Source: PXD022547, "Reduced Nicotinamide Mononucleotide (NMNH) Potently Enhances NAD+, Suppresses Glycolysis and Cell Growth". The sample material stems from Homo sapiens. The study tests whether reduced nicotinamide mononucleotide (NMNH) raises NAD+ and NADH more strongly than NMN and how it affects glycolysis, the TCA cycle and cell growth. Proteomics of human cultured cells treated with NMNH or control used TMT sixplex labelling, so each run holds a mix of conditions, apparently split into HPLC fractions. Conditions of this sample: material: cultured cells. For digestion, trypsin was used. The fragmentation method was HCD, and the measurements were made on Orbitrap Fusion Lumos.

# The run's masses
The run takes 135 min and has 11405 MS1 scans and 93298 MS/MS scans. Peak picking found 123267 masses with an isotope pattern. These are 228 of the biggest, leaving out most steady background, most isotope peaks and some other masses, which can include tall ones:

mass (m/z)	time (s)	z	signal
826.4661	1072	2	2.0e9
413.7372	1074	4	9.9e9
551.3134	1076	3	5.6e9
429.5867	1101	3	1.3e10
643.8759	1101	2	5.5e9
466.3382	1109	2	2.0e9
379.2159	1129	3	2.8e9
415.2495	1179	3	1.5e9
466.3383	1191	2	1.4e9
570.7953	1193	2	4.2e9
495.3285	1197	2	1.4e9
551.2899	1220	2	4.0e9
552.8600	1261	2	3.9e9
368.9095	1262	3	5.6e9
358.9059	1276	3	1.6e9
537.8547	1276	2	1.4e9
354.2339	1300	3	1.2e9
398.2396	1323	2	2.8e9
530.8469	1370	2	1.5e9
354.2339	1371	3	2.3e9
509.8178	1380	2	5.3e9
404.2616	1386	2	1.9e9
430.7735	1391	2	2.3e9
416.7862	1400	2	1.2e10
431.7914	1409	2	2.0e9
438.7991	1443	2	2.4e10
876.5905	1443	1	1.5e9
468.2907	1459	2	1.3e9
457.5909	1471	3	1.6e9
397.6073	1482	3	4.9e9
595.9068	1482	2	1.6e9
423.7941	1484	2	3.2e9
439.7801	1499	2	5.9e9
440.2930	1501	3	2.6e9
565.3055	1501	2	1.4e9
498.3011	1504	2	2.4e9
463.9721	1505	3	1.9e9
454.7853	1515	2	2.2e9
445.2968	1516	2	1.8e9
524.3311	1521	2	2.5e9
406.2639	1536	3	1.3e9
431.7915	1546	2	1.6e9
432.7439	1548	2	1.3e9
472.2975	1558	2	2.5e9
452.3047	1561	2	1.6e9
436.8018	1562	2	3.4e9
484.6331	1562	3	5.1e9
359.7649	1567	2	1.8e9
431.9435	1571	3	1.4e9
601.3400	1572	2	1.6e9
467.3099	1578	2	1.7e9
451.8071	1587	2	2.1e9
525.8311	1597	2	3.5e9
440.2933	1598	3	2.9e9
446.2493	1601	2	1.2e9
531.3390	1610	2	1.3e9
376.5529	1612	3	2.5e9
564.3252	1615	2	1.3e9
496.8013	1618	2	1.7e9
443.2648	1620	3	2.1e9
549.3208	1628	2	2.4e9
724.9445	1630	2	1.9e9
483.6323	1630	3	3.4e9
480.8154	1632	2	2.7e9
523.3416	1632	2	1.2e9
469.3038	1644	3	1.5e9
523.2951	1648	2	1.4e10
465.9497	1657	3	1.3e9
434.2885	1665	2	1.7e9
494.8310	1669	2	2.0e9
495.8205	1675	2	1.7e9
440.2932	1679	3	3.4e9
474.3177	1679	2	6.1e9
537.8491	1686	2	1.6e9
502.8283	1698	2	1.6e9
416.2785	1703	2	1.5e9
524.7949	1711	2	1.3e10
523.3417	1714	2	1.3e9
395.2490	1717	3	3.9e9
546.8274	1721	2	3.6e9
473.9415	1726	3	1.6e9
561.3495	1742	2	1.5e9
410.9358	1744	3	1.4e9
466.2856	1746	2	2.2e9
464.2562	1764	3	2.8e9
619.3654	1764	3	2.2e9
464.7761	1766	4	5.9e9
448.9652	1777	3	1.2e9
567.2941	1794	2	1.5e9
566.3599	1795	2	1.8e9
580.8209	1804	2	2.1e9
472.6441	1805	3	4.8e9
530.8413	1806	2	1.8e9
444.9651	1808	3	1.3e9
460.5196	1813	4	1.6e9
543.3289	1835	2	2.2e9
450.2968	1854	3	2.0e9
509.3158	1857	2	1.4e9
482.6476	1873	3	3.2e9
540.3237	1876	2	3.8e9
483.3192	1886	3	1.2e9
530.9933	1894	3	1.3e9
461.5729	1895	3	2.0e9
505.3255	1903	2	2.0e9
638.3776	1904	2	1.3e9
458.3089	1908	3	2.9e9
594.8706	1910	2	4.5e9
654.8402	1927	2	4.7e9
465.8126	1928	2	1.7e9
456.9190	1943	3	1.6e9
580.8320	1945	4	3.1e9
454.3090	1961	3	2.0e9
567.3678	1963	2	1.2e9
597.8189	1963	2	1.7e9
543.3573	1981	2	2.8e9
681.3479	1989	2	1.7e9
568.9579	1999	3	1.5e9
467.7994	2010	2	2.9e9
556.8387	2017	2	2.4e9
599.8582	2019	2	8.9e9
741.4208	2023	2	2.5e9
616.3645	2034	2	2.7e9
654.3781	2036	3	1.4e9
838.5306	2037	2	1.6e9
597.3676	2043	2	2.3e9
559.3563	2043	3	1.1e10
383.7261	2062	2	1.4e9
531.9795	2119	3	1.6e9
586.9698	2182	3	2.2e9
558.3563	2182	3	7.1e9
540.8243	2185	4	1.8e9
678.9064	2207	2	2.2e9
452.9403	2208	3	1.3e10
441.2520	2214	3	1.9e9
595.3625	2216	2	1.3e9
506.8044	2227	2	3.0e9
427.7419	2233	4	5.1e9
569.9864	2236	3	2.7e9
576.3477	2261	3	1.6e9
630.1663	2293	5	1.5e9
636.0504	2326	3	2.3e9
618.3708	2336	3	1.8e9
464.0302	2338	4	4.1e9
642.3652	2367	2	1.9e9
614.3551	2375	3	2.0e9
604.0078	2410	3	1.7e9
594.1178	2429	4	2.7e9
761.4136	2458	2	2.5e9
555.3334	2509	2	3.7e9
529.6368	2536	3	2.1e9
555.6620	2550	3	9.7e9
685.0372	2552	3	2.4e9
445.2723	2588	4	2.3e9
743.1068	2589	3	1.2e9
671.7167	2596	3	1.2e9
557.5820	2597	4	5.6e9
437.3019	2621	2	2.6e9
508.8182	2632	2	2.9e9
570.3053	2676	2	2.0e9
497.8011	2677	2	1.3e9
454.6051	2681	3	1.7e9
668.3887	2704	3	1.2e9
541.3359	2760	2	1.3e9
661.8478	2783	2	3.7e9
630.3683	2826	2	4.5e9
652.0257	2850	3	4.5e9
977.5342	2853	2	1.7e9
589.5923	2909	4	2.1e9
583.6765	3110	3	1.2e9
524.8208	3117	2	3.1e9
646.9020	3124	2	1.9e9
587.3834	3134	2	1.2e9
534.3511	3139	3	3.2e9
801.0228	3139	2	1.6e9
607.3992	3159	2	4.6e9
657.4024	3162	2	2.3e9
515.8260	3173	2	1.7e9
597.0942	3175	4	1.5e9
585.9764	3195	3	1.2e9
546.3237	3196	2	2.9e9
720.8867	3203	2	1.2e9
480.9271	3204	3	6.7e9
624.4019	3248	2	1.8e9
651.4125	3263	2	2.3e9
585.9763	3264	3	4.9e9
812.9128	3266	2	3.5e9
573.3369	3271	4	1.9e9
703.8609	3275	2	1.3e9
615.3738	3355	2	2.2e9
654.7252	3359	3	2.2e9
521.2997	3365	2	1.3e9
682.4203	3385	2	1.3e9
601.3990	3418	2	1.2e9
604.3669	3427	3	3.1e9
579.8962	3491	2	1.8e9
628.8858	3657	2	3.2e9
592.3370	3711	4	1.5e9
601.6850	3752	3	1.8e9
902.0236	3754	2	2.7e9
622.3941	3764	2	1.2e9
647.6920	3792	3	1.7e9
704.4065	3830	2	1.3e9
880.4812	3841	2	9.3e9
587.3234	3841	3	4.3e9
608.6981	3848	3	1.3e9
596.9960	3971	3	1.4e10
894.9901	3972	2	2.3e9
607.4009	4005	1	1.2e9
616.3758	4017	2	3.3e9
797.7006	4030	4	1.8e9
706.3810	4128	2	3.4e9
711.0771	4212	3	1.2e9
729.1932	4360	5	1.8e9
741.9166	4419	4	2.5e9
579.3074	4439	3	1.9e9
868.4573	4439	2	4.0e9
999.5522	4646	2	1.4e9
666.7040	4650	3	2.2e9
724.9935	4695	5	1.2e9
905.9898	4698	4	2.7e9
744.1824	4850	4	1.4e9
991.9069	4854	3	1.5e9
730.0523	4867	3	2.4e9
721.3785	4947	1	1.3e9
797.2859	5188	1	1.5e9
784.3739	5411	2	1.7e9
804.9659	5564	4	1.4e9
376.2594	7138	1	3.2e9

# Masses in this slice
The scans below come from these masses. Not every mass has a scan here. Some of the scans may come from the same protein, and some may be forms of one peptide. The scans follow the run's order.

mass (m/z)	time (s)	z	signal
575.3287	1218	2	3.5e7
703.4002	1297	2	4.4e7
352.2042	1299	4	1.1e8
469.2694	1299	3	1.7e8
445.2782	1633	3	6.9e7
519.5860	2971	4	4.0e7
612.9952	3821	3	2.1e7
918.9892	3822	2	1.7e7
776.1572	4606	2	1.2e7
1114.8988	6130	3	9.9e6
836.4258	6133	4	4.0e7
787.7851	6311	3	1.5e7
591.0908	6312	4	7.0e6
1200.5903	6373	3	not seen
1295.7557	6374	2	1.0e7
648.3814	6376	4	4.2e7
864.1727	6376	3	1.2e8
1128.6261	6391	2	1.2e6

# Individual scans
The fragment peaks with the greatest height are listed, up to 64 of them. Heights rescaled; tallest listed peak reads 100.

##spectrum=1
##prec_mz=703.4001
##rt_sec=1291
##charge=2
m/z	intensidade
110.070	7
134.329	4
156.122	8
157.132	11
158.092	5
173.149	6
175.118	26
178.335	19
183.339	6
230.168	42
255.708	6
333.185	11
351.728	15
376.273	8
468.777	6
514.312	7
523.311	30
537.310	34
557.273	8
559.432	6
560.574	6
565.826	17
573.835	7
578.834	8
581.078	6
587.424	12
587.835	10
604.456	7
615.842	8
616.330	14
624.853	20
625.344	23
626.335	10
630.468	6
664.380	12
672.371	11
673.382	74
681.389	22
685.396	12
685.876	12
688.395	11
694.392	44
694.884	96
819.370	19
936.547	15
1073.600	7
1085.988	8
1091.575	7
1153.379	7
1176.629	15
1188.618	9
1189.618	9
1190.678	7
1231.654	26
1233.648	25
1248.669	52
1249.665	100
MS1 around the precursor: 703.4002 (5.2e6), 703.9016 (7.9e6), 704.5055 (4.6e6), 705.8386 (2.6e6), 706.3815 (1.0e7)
Leading candidate: [TMT6plex]-K[TMT6plex]DFSHTGR - fairly high, 95%
Fragment annotation: 175.118 is y1; 333.185 is y3; 557.273 is y5; 819.370 is y7; 587.424 is b1; 936.547 is b4; 468.777 is b4^2; 1073.600 is b5; 537.310 is b5^2; 587.835 is b6^2; 158.092 is y1-NH3; 578.834 is b6-H2O^2; 559.432 is a1; 694.392 is precursor-H2O^2; 694.884 is precursor-NH3^2; 110.070 is H immonium; 230.168 is tag ion

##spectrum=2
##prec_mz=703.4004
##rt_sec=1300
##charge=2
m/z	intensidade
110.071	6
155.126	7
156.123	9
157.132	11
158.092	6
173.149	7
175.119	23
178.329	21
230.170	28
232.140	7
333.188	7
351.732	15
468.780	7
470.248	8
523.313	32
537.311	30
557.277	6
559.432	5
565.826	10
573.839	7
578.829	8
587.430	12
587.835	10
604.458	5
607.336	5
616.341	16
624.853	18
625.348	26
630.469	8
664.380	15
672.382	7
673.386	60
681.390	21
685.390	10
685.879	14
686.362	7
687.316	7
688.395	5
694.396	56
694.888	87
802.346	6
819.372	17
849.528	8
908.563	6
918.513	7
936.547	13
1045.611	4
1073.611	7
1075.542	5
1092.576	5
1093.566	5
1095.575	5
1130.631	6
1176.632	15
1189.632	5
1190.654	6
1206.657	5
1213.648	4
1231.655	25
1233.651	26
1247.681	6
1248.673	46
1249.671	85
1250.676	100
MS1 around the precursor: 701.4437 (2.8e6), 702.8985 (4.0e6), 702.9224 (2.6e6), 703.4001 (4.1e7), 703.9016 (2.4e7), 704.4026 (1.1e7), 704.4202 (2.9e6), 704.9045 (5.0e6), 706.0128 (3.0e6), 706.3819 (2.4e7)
Same precursor as scan 1 and at about the same time. The peaks in common include scan 1's b4^2, b5, b5^2, b6^2, y1, y3, y5 and y7.
Leading candidate: [TMT6plex]-K[TMT6plex]DFSHTGR - high, 99%
Fragment annotation: 175.119 is y1; 232.140 is y2; 333.188 is y3; 470.248 is y4; 557.277 is y5; 819.372 is y7; 587.430 is b1; 849.528 is b3; 936.547 is b4; 468.780 is b4^2; 1073.611 is b5; 537.311 is b5^2; 587.835 is b6^2; 616.341 is b7^2; 158.092 is y1-NH3; 687.316 is y6-NH3; 802.346 is y7-NH3; 578.829 is b6-H2O^2; 607.336 is b7-H2O^2; 559.432 is a1; 908.563 is a4; 1045.611 is a5; 694.396 is precursor-H2O^2; 694.888 is precursor-NH3^2; 110.071 is H immonium; 230.170 is tag ion

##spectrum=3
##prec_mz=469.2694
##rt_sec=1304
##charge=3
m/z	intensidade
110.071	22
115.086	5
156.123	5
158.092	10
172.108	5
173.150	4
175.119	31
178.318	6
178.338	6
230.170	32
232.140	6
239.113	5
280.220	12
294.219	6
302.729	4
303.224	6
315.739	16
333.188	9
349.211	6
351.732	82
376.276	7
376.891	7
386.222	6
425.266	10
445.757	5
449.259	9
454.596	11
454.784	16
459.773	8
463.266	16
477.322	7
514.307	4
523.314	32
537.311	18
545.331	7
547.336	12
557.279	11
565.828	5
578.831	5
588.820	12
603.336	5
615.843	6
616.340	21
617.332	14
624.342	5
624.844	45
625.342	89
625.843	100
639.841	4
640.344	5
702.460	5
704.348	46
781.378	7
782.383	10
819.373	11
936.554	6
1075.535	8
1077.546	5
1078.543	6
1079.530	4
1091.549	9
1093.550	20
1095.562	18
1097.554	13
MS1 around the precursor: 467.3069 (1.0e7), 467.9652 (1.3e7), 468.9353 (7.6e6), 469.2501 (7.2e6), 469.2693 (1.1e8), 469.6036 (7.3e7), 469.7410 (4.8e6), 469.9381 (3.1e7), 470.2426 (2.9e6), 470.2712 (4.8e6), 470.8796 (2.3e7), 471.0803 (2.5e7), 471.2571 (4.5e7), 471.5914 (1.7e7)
Same neutral mass as scan 2, at another charge and at about the same time. Recurring here: scan 2's b4, b5^2, b7^2, y1, y2, y3, y5 and y7.
Leading candidate: [TMT6plex]-K[TMT6plex]DFSHTGR - high, 99%
Fragment annotation: 175.119 is y1; 232.140 is y2; 333.188 is y3; 557.279 is y5; 704.348 is y6; 819.373 is y7; 294.219 is b1^2; 702.460 is b2; 351.732 is b2^2; 425.266 is b3^2; 936.554 is b4; 537.311 is b5^2; 616.340 is b7^2; 158.092 is y1-NH3; 459.773 is b4-H2O^2; 578.831 is b6-H2O^2; 463.266 is precursor-H2O^3; 110.071 is H immonium; 230.170 is tag ion

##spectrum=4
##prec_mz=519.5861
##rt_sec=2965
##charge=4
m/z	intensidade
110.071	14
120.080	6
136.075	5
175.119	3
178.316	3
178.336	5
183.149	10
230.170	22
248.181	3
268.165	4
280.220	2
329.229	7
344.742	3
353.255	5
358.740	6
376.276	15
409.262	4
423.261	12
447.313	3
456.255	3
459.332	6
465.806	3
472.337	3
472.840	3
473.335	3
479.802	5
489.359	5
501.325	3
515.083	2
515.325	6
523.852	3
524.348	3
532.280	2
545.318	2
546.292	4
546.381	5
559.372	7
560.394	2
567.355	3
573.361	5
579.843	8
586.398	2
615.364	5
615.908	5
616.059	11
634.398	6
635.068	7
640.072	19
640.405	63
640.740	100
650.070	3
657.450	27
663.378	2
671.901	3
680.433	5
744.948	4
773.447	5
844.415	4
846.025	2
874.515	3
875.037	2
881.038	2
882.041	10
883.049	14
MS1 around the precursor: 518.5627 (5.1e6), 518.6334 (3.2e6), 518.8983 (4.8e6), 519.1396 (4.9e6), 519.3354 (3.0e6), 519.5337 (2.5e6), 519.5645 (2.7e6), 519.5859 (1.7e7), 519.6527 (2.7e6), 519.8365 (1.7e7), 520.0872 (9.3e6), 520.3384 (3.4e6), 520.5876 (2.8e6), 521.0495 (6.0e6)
Leading candidate: [TMT6plex]-K[TMT6plex]EELAEALK[TMT6plex]K[TMT6plex] - high, 99%
Fragment annotation: 376.276 is y1; 459.332 is y4^2; 523.852 is y5^2; 559.372 is y6^2; 615.908 is y7^2; 680.433 is y8^2; 744.948 is y9^2; 358.740 is b2^2; 423.261 is b3^2; 479.802 is b4^2; 515.325 is b5^2; 579.843 is b6^2; 615.364 is b7^2; 671.901 is b8^2; 567.355 is b9^3; 515.083 is precursor-H2O^4; 230.170 is tag ion

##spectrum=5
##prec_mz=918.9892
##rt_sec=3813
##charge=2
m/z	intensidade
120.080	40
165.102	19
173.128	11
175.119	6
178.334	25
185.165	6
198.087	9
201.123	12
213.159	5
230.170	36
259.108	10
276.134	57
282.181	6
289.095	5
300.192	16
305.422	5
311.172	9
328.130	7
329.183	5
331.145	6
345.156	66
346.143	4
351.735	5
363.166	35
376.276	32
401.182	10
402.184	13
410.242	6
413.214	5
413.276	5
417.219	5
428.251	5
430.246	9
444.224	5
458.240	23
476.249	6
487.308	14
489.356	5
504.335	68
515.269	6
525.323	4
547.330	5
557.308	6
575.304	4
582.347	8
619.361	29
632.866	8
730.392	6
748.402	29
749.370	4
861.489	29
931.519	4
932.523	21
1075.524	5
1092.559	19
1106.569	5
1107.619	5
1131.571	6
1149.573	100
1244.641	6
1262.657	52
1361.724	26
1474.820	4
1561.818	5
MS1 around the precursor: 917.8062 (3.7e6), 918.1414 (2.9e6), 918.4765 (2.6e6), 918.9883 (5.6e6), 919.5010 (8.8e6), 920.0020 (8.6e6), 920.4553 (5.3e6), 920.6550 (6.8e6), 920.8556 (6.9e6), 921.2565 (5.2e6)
Leading candidate: FQSIVIGC[Carbamidomethyl]ALEDQK[TMT6plex] - high, 99%
Fragment annotation: 376.276 is y1; 504.335 is y2; 619.361 is y3; 748.402 is y4; 861.489 is y5; 932.523 is y6; 1092.559 is y7; 1149.573 is y8; 1262.657 is y9; 1361.724 is y10; 1474.820 is y11; 276.134 is b2; 363.166 is b3; 476.249 is b4; 487.308 is y2-NH3; 730.392 is y4-H2O; 1075.524 is y7-NH3; 1131.571 is y8-H2O; 1244.641 is y9-H2O; 259.108 is b2-NH3; 345.156 is b3-H2O; 346.143 is b3-NH3; 458.240 is b4-H2O; 557.308 is b5-H2O; 173.128 is internal SI-CO; 185.165 is internal IV-CO; 201.123 is internal SI; 213.159 is internal IV; 282.181 is internal SIV-H2O; 289.095 is internal GC[Carbamidomethyl]A; 300.192 is internal SIV; 311.172 is internal QSI-H2O; 329.183 is internal QSI; 331.145 is internal IGC[Carbamidomethyl]; 402.184 is internal IGC[Carbamidomethyl]A; 413.276 is internal SIVI; 428.251 is internal QSIV; 120.080 is F immonium; 230.170 is tag ion

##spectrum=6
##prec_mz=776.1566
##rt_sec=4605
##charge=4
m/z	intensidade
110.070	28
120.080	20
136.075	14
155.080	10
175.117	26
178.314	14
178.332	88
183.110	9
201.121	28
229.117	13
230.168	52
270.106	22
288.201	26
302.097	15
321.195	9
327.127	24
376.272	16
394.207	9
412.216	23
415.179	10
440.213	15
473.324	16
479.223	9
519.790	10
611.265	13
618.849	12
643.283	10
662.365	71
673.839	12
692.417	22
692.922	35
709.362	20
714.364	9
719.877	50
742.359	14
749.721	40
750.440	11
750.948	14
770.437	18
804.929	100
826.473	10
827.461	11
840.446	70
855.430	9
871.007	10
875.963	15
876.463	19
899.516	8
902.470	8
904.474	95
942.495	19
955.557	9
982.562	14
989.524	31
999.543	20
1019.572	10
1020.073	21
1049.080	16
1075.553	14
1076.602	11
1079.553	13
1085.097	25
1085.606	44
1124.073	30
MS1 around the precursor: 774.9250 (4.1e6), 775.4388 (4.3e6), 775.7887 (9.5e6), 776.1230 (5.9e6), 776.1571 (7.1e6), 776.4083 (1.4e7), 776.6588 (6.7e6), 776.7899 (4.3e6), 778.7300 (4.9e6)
Leading candidate: none found

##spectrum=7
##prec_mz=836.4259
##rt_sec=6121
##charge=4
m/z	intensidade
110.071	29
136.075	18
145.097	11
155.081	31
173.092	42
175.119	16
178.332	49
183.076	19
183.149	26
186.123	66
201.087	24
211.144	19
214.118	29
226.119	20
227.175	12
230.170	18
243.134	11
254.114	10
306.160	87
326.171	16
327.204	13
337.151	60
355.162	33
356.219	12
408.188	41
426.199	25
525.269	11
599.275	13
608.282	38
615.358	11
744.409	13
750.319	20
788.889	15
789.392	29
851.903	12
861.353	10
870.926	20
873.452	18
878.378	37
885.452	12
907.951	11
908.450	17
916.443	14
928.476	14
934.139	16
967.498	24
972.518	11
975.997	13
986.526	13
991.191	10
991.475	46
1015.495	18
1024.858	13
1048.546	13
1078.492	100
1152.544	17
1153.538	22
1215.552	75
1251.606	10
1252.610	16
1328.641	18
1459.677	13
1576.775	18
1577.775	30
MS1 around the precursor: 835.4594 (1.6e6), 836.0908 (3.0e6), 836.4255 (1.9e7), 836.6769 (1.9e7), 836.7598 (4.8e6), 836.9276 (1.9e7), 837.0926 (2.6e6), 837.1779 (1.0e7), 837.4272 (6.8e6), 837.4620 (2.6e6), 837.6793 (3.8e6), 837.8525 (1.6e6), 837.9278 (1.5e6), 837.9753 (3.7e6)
Leading candidate: EAATAVEQEK[TMT6plex]EILLEMIHSIQNSQDMR - fairly high, 90%
Fragment annotation: 175.119 is y1; 306.160 is y2; 750.319 is y6; 878.378 is y7; 1078.492 is y9; 1215.552 is y10; 608.282 is y10^2; 1328.641 is y11; 1459.677 is y12; 907.951 is y15^2; 934.139 is y21^3; 201.087 is b2; 861.353 is y7-NH3; 599.275 is y10-H2O^2; 183.076 is b2-H2O; 254.114 is b3-H2O; 355.162 is b4-H2O; 426.199 is b5-H2O; 525.269 is b6-H2O; 173.092 is a2; 227.175 is internal IL; 243.134 is internal EI; 356.219 is internal EIL; 744.409 is internal EQEK[TMT6plex]; 110.071 is H immonium; 230.170 is tag ion; 908.450 is y15^2 13C

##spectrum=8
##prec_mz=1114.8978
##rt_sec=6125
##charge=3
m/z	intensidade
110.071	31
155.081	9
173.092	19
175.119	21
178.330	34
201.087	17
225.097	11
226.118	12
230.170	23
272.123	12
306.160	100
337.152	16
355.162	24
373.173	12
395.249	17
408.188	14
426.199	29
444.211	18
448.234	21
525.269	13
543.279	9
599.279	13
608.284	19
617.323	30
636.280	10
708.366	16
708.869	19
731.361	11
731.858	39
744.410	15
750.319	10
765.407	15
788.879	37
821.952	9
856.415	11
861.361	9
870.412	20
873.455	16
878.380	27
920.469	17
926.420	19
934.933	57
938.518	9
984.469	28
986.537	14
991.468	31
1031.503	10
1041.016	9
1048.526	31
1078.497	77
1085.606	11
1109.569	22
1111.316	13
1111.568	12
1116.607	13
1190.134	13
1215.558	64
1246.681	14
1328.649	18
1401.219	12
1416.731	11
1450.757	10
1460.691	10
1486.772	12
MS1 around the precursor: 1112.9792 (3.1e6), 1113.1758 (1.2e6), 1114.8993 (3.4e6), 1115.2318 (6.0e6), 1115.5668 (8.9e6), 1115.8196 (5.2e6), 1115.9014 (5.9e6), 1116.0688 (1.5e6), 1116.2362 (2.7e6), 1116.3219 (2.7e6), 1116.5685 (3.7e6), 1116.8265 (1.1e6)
Same neutral mass as scan 7, in a different charge state and at about the same time. Recurring here: that scan's y1, y2, y6, y7, y9, y10, y10^2 and y11.
Leading candidate: EAATAVEQEK[TMT6plex]EILLEMIHSIQNSQDMR - high, 99%
Fragment annotation: 175.119 is y1; 306.160 is y2; 636.280 is y5; 750.319 is y6; 878.380 is y7; 991.468 is y8; 1078.497 is y9; 1215.558 is y10; 608.284 is y10^2; 1328.649 is y11; 201.087 is b2; 272.123 is b3; 373.173 is b4; 444.211 is b5; 543.279 is b6; 708.366 is b11^2; 861.361 is y7-NH3; 599.279 is y10-H2O^2; 355.162 is b4-H2O; 426.199 is b5-H2O; 525.269 is b6-H2O; 173.092 is a2; 225.097 is internal HS; 744.410 is internal EQEK[TMT6plex]; 110.071 is H immonium; 230.170 is tag ion; 708.869 is b11^2 13C

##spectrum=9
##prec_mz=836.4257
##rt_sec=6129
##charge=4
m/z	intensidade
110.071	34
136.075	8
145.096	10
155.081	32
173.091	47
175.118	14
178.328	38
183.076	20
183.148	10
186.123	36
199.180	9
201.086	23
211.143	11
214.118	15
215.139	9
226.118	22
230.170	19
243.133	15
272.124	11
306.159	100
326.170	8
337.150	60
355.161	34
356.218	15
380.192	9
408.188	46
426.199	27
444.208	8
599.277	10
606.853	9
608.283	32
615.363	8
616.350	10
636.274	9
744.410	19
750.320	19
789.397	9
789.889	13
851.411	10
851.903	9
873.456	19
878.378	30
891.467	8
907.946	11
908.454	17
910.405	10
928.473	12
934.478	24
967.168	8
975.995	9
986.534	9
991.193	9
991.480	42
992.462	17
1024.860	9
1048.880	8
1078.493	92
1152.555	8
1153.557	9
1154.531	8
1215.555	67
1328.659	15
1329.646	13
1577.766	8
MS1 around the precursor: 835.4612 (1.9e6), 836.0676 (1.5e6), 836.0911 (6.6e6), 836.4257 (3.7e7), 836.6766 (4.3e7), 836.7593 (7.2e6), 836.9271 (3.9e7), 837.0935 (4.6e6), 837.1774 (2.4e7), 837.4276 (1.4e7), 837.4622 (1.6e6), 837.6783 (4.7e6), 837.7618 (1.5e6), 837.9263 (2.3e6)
The same precursor as scan 7 and at about the same time. Shared peaks include that scan's y1, y2, y6, y7, y9, y10, y10^2 and y15^2.
Leading candidate: EAATAVEQEK[TMT6plex]EILLEMIHSIQNSQDMR - high, 99%
Fragment annotation: 175.118 is y1; 306.159 is y2; 636.274 is y5; 750.320 is y6; 878.378 is y7; 1078.493 is y9; 1215.555 is y10; 608.283 is y10^2; 851.411 is y14^2; 907.946 is y15^2; 967.168 is y22^3; 201.086 is b2; 272.124 is b3; 444.208 is b5; 599.277 is y10-H2O^2; 183.076 is b2-H2O; 355.161 is b4-H2O; 426.199 is b5-H2O; 173.091 is a2; 215.139 is internal EI-CO; 243.133 is internal EI; 356.218 is internal EIL; 615.363 is internal QEK[TMT6plex]; 616.350 is internal EK[TMT6plex]E; 744.410 is internal EQEK[TMT6plex]; 110.071 is H immonium; 230.170 is tag ion; 908.454 is y15^2 13C

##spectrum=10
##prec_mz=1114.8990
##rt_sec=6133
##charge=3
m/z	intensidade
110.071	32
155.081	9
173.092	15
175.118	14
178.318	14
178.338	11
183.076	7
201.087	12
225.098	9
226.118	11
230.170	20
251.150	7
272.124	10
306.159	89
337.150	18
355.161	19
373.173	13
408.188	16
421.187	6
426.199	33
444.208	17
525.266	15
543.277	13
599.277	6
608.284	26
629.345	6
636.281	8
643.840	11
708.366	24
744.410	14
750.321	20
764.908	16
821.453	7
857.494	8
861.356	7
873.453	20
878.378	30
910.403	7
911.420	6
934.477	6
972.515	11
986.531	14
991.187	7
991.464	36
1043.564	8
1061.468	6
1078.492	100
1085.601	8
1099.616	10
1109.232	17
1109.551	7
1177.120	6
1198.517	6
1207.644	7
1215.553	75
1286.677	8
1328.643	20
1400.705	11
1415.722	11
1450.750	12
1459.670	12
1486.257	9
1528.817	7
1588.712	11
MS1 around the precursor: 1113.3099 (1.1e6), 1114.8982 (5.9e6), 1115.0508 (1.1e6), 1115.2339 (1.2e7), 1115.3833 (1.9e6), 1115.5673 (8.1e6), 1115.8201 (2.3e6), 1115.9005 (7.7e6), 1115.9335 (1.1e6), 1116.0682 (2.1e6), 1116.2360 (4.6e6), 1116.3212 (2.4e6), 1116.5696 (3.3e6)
Same neutral mass as scan 7, at another charge and at about the same time. Recurring here: that scan's y2, y6, y7, y9, y10, y10^2, y11 and y12.
Leading candidate: EAATAVEQEK[TMT6plex]EILLEMIHSIQNSQDMR - high, 99%
Fragment annotation: 175.118 is y1; 306.159 is y2; 421.187 is y3; 636.281 is y5; 750.321 is y6; 878.378 is y7; 991.464 is y8; 1078.492 is y9; 1215.553 is y10; 608.284 is y10^2; 1328.643 is y11; 1459.670 is y12; 1588.712 is y13; 1207.644 is y18^2; 1400.705 is y21^2; 201.087 is b2; 272.124 is b3; 373.173 is b4; 444.208 is b5; 543.277 is b6; 1286.677 is b10; 643.840 is b10^2; 1415.722 is b11; 708.366 is b11^2; 1528.817 is b12; 764.908 is b12^2; 821.453 is b13^2; 861.356 is y7-NH3; 1061.468 is y9-NH3; 1198.517 is y10-NH3; 599.277 is y10-H2O^2; 183.076 is b2-H2O; 355.161 is b4-H2O; 426.199 is b5-H2O; 525.266 is b6-H2O; 911.420 is b9-H2O; 173.092 is a2; 1109.232 is precursor-NH3^3; 225.098 is internal HS; 251.150 is internal IH; 744.410 is internal EQEK[TMT6plex]; 110.071 is H immonium; 230.170 is tag ion

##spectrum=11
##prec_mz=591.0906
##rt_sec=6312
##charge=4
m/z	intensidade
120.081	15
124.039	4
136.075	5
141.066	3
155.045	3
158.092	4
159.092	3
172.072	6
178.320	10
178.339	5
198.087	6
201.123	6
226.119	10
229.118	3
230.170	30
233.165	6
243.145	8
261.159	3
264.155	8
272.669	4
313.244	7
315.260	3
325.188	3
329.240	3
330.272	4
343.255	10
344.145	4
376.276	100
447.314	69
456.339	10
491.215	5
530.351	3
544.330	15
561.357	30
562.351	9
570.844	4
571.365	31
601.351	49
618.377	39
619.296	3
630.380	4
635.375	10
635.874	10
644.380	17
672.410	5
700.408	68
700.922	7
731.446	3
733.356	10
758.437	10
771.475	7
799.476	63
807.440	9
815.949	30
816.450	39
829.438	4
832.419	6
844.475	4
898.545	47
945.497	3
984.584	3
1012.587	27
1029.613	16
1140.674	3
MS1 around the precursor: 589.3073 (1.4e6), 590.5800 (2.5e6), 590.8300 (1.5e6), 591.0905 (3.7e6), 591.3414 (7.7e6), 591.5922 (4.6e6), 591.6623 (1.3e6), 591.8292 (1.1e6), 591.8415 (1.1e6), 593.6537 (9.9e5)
Leading candidate: IIDEVVNK[TMT6plex]FLDDLGNAK[TMT6plex] - high, 99%
Fragment annotation: 376.276 is y1; 447.314 is y2; 561.357 is y3; 618.377 is y4; 1140.674 is b8; 570.844 is b8^2; 644.380 is b9^2; 700.922 is b10^2; 758.437 is b11^2; 815.949 is b12^2; 544.330 is y3-NH3; 272.669 is y3-NH3^2; 601.351 is y4-NH3; 635.375 is b9-H2O^2; 807.440 is b12-NH3^2; 172.072 is internal GN; 201.123 is internal ID-CO; 229.118 is internal ID; 233.165 is internal FL-CO; 261.159 is internal FL; 344.145 is internal DEV; 491.215 is internal FLDD; 120.081 is F immonium; 230.170 is tag ion; 635.874 is b9-H2O^2 13C; 816.450 is b12^2 13C

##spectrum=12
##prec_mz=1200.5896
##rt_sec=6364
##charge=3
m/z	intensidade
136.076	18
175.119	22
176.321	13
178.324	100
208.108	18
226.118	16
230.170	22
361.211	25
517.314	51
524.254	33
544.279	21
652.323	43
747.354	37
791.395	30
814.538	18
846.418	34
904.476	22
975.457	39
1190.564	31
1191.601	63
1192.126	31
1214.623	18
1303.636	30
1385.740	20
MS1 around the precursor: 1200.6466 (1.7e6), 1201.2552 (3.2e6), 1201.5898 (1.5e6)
Leading candidate: [TMT6plex]-EMQEVETNLQEVVFDYLHATAYQN[Deamidated]TALGR - fairly high, 85%
Fragment annotation: 175.119 is y1; 517.314 is y5; 652.323 is y12^2; 747.354 is b4; 846.418 is b5; 975.457 is b6; 1190.564 is b8; 1303.636 is b9; 136.076 is Y immonium; 230.170 is tag ion

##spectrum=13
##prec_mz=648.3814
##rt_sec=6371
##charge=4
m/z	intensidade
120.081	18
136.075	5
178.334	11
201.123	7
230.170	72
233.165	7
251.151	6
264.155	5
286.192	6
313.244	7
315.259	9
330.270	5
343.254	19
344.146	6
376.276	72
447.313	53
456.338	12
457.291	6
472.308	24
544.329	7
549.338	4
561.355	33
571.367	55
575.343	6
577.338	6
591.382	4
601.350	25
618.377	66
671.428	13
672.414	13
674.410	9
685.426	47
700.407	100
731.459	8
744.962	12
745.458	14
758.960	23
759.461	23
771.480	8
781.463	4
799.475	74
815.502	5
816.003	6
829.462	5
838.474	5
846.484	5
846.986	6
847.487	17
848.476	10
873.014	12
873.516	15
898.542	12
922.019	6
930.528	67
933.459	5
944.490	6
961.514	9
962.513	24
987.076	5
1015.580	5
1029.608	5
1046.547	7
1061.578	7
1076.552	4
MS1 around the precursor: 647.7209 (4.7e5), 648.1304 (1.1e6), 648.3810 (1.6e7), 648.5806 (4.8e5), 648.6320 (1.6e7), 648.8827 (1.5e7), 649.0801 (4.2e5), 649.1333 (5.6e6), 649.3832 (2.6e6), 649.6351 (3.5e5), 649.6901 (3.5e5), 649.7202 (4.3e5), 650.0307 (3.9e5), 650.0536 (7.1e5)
Compared with scan 11, the neutral mass is about 229.16 Da heavier. Shared peaks include that scan's y1, y2, y3 and y4. Shifted by that mass, divided by the ion's charge: scan 11's b8^2 to 685.426, b9^2 to 758.960, b10^2 to 815.502, b11^2 to 873.014, b12^2 to 930.528.
Leading candidate: [TMT6plex]-IIDEVVNK[TMT6plex]FLDDLGNAK[TMT6plex] - high, 99%
Fragment annotation: 376.276 is y1; 447.313 is y2; 561.355 is y3; 618.377 is y4; 731.459 is y5; 846.484 is y6; 961.514 is y7; 846.986 is y11^2; 343.254 is b1; 456.338 is b2; 571.367 is b3; 700.407 is b4; 799.475 is b5; 898.542 is b6; 685.426 is b8^2; 758.960 is b9^2; 815.502 is b10^2; 873.014 is b11^2; 930.528 is b12^2; 987.076 is b13^2; 1015.580 is b14^2; 544.329 is y3-NH3; 601.350 is y4-NH3; 829.462 is y6-NH3; 944.490 is y7-NH3; 838.474 is y11-NH3^2; 781.463 is b5-H2O; 922.019 is b12-NH3^2; 315.259 is a1; 672.414 is a4; 771.480 is a5; 344.146 is internal DEV; 472.308 is internal NK[TMT6plex]; 120.081 is F immonium; 230.170 is tag ion; 759.461 is b9^2 13C; 816.003 is b10^2 13C; 873.516 is b11^2 13C

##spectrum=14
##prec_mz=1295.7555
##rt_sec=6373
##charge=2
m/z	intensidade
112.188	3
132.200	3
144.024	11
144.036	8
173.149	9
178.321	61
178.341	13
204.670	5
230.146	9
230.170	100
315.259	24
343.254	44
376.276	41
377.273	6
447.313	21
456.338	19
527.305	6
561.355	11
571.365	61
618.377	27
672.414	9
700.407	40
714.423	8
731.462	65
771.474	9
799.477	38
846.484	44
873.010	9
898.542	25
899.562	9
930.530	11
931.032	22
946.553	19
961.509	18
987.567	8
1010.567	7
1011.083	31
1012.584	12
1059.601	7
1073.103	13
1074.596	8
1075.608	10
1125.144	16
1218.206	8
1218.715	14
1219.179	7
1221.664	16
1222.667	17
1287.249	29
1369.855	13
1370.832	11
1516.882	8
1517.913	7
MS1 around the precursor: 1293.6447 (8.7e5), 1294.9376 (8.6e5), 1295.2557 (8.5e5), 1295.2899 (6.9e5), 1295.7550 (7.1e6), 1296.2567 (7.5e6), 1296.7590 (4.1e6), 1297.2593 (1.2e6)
Same neutral mass as scan 13, at another charge and at about the same time. Recurring here: that scan's b12^2, y1, y2, y3, y4, y5, y6 and y7.
Leading candidate: [TMT6plex]-IIDEVVNK[TMT6plex]FLDDLGNAK[TMT6plex] - high, 99%
Fragment annotation: 376.276 is y1; 447.313 is y2; 561.355 is y3; 618.377 is y4; 731.462 is y5; 846.484 is y6; 961.509 is y7; 1074.596 is y8; 1221.664 is y9; 1010.567 is y14^2; 343.254 is b1; 456.338 is b2; 571.365 is b3; 700.407 is b4; 799.477 is b5; 898.542 is b6; 1012.584 is b7; 1369.855 is b8; 873.010 is b11^2; 930.530 is b12^2; 315.259 is a1; 672.414 is a4; 1287.249 is precursor-NH3^2; 230.170 is tag ion; 931.032 is b12^2 13C; 1075.608 is y8 13C; 1222.667 is y9 13C

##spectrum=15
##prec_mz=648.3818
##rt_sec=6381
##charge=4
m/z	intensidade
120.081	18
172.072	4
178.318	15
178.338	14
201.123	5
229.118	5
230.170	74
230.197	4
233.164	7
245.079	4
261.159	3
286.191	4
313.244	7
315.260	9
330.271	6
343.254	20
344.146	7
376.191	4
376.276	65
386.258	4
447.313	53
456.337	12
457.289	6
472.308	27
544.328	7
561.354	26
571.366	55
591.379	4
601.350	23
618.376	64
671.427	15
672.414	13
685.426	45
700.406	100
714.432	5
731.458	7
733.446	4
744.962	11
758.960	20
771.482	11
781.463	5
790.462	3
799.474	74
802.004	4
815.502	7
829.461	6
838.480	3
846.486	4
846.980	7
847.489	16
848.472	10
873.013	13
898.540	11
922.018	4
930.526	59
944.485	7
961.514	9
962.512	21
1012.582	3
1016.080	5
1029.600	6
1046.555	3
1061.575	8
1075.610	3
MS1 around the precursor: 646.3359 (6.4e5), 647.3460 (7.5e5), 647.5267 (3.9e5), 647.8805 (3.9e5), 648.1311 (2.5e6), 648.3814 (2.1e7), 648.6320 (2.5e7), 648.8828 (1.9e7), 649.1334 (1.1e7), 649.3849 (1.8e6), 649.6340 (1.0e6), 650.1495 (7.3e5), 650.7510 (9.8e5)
The same precursor as scan 13 and at about the same time. Shared peaks include that scan's y1, y2, y3, y4, y5, y6, y7 and y11^2.
Leading candidate: [TMT6plex]-IIDEVVNK[TMT6plex]FLDDLGNAK[TMT6plex] - high, 99%
Fragment annotation: 376.276 is y1; 447.313 is y2; 561.354 is y3; 618.376 is y4; 731.458 is y5; 846.486 is y6; 961.514 is y7; 846.980 is y11^2; 343.254 is b1; 456.337 is b2; 571.366 is b3; 700.406 is b4; 799.474 is b5; 898.540 is b6; 1012.582 is b7; 685.426 is b8^2; 758.960 is b9^2; 815.502 is b10^2; 873.013 is b11^2; 930.526 is b12^2; 544.328 is y3-NH3; 601.350 is y4-NH3; 714.432 is y5-NH3; 829.461 is y6-NH3; 944.485 is y7-NH3; 838.480 is y11-NH3^2; 781.463 is b5-H2O; 922.018 is b12-NH3^2; 315.260 is a1; 672.414 is a4; 771.482 is a5; 172.072 is internal GN; 201.123 is internal ID-CO; 229.118 is internal ID; 233.164 is internal FL-CO; 261.159 is internal FL; 344.146 is internal DEV; 472.308 is internal NK[TMT6plex]; 733.446 is internal K[TMT6plex]FLD; 120.081 is F immonium; 230.170 is tag ion

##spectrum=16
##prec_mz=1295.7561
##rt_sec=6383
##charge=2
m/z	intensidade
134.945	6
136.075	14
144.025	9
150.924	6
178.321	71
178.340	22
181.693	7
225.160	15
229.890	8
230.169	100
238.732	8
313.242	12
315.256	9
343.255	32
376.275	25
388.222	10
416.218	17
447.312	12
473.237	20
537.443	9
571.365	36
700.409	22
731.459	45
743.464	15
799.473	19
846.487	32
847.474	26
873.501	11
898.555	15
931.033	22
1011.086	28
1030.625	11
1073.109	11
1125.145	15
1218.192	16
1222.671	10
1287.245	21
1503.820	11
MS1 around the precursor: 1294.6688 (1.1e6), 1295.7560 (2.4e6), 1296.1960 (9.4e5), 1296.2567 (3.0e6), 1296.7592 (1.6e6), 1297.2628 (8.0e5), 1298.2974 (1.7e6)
Same neutral mass as scan 15, in a different charge state and at about the same time. Recurring here: that scan's b1, b3, b4, b5, y1, y2, y5 and y6.
Leading candidate: [TMT6plex]-IIDEVVNK[TMT6plex]FLDDLGNAK[TMT6plex] - high, 99%
Fragment annotation: 376.275 is y1; 447.312 is y2; 731.459 is y5; 846.487 is y6; 343.255 is b1; 571.365 is b3; 700.409 is b4; 799.473 is b5; 315.256 is a1; 1287.245 is precursor-NH3^2; 230.169 is tag ion

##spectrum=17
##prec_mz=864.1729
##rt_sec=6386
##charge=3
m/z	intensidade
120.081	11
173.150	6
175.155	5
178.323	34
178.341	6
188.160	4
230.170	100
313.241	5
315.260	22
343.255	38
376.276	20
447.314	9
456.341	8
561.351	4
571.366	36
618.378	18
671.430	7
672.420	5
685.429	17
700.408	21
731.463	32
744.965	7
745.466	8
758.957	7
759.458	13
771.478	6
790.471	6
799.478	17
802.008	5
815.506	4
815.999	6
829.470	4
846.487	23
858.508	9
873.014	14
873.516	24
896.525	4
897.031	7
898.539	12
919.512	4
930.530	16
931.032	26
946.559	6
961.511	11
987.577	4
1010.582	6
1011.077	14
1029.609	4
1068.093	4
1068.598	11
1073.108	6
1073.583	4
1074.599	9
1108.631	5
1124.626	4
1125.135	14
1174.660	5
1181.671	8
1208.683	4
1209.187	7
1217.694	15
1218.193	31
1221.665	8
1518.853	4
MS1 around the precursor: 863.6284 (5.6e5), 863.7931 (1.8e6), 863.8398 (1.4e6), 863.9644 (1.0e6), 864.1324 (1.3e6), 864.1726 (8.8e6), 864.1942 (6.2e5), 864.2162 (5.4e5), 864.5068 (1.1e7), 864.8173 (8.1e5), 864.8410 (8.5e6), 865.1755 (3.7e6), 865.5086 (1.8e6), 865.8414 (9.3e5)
The same neutral mass as scan 13, at another charge and at about the same time. The peaks in common include that scan's b12^2, y1, y2, y3, y4, y5, y6 and y7.
Leading candidate: [TMT6plex]-IIDEVVNK[TMT6plex]FLDDLGNAK[TMT6plex] - high, 99%
Fragment annotation: 376.276 is y1; 447.314 is y2; 561.351 is y3; 618.378 is y4; 731.463 is y5; 846.487 is y6; 961.511 is y7; 1074.599 is y8; 1221.665 is y9; 896.525 is y12^2; 1010.582 is y14^2; 1068.093 is y15^2; 1124.626 is y16^2; 343.255 is b1; 456.341 is b2; 571.366 is b3; 700.408 is b4; 799.478 is b5; 898.539 is b6; 685.429 is b8^2; 758.957 is b9^2; 815.506 is b10^2; 873.014 is b11^2; 930.530 is b12^2; 829.470 is y6-NH3; 315.260 is a1; 771.478 is a5; 858.508 is precursor-NH3^3; 120.081 is F immonium; 230.170 is tag ion; 873.516 is b11^2 13C; 897.031 is y12^2 13C; 931.032 is b12^2 13C; 1011.077 is y14^2 13C

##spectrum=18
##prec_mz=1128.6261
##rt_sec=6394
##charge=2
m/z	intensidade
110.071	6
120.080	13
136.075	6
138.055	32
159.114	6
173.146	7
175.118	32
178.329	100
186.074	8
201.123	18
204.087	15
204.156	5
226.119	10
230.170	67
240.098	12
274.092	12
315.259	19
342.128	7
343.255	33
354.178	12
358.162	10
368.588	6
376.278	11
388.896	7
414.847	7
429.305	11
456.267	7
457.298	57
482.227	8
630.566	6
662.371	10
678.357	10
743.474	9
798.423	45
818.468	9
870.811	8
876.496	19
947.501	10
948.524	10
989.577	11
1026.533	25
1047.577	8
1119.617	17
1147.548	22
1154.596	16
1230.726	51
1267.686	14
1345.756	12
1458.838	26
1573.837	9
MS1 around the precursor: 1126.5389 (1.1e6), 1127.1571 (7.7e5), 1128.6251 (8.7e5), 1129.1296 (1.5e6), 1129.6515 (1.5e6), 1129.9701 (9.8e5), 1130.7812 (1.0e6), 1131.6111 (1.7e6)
Leading candidate: [TMT6plex]-LNPEDIDQLITISGMVIR - high, 99%
Fragment annotation: 175.118 is y1; 662.371 is y6; 876.496 is y8; 989.577 is y9; 1230.726 is y11; 1345.756 is y12; 1458.838 is y13; 343.255 is b1; 457.298 is b2; 798.423 is b5; 1026.533 is b7; 1154.596 is b8; 1267.686 is b9; 315.259 is a1; 429.305 is a2; 1119.617 is precursor-H2O^2; 201.123 is internal IS; 342.128 is internal PED; 358.162 is internal EDI; 230.170 is tag ion

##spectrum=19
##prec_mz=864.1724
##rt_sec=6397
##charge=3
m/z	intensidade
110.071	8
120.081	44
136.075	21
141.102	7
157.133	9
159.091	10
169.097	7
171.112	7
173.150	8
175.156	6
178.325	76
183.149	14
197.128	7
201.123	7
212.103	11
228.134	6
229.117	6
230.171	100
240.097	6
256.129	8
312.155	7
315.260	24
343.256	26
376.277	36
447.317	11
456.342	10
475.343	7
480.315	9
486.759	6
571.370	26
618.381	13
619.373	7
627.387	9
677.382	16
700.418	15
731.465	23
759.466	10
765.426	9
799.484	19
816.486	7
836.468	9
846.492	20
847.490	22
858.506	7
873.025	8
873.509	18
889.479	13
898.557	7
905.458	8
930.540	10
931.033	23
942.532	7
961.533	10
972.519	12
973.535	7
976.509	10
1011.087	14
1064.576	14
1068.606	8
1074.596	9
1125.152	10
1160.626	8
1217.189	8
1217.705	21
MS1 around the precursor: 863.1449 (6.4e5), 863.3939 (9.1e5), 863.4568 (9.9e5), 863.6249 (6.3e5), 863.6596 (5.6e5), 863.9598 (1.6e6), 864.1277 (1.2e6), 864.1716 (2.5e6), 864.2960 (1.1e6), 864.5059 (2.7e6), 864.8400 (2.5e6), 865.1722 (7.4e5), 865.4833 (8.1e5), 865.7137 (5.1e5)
Same neutral mass as scan 14, in a different charge state and at about the same time. Shared peaks include that scan's b11^2, b12^2, y1, y2, y4, y5, y6 and y8.
Leading candidate: [TMT6plex]-IIDEVVNK[TMT6plex]FLDDLGNAK[TMT6plex] - high, 99%
Fragment annotation: 376.277 is y1; 447.317 is y2; 618.381 is y4; 731.465 is y5; 846.492 is y6; 961.533 is y7; 1074.596 is y8; 343.256 is b1; 456.342 is b2; 571.370 is b3; 700.418 is b4; 799.484 is b5; 898.557 is b6; 873.025 is b11^2; 930.540 is b12^2; 315.260 is a1; 858.506 is precursor-NH3^3; 120.081 is F immonium; 230.171 is tag ion; 847.490 is y6 13C

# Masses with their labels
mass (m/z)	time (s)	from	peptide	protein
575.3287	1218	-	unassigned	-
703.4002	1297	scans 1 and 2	[TMT6plex]-K[TMT6plex]DFSHTGR	MCM4
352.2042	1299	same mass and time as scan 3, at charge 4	[TMT6plex]-K[TMT6plex]DFSHTGR	MCM4
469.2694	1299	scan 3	[TMT6plex]-K[TMT6plex]DFSHTGR	MCM4
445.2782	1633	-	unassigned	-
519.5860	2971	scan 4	[TMT6plex]-K[TMT6plex]EELAEALK[TMT6plex]K[TMT6plex]	MCM4
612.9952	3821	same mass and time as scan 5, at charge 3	FQSIVIGC[Carbamidomethyl]ALEDQK[TMT6plex]	BAG2
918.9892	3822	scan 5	FQSIVIGC[Carbamidomethyl]ALEDQK[TMT6plex]	BAG2
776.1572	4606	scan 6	unassigned	-
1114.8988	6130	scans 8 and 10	EAATAVEQEK[TMT6plex]EILLEMIHSIQNSQDMR	BAG2
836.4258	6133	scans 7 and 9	EAATAVEQEK[TMT6plex]EILLEMIHSIQNSQDMR	BAG2
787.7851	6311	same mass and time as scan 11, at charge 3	IIDEVVNK[TMT6plex]FLDDLGNAK[TMT6plex]	BAG2
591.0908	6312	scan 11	IIDEVVNK[TMT6plex]FLDDLGNAK[TMT6plex]	BAG2
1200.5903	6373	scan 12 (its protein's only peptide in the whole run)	[TMT6plex]-EMQEVETNLQEVVFDYLHATAYQN[Deamidated]TALGR	PMPCB (rests on one peptide)
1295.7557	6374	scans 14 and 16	[TMT6plex]-IIDEVVNK[TMT6plex]FLDDLGNAK[TMT6plex]	BAG2
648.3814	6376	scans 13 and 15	[TMT6plex]-IIDEVVNK[TMT6plex]FLDDLGNAK[TMT6plex]	BAG2
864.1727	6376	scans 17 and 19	[TMT6plex]-IIDEVVNK[TMT6plex]FLDDLGNAK[TMT6plex]	BAG2
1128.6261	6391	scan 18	[TMT6plex]-LNPEDIDQLITISGMVIR	MCM4

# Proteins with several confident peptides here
- Scans 1, 2, 3, 4 and 18: 3 peptides of DNA replication licensing factor MCM4 (MCM4, P33991). These scans cover residues 274-291, 490-497 and 798-807 of its 863 residues.
- Scans 5, 7, 8, 9, 10, 11, 13, 14, 15, 16, 17 and 19: 3 peptides of BAG family molecular chaperone regulator 2 (BAG2, O95816). These scans cover residues 44-70, 116-132 and 155-168 of its 211 residues.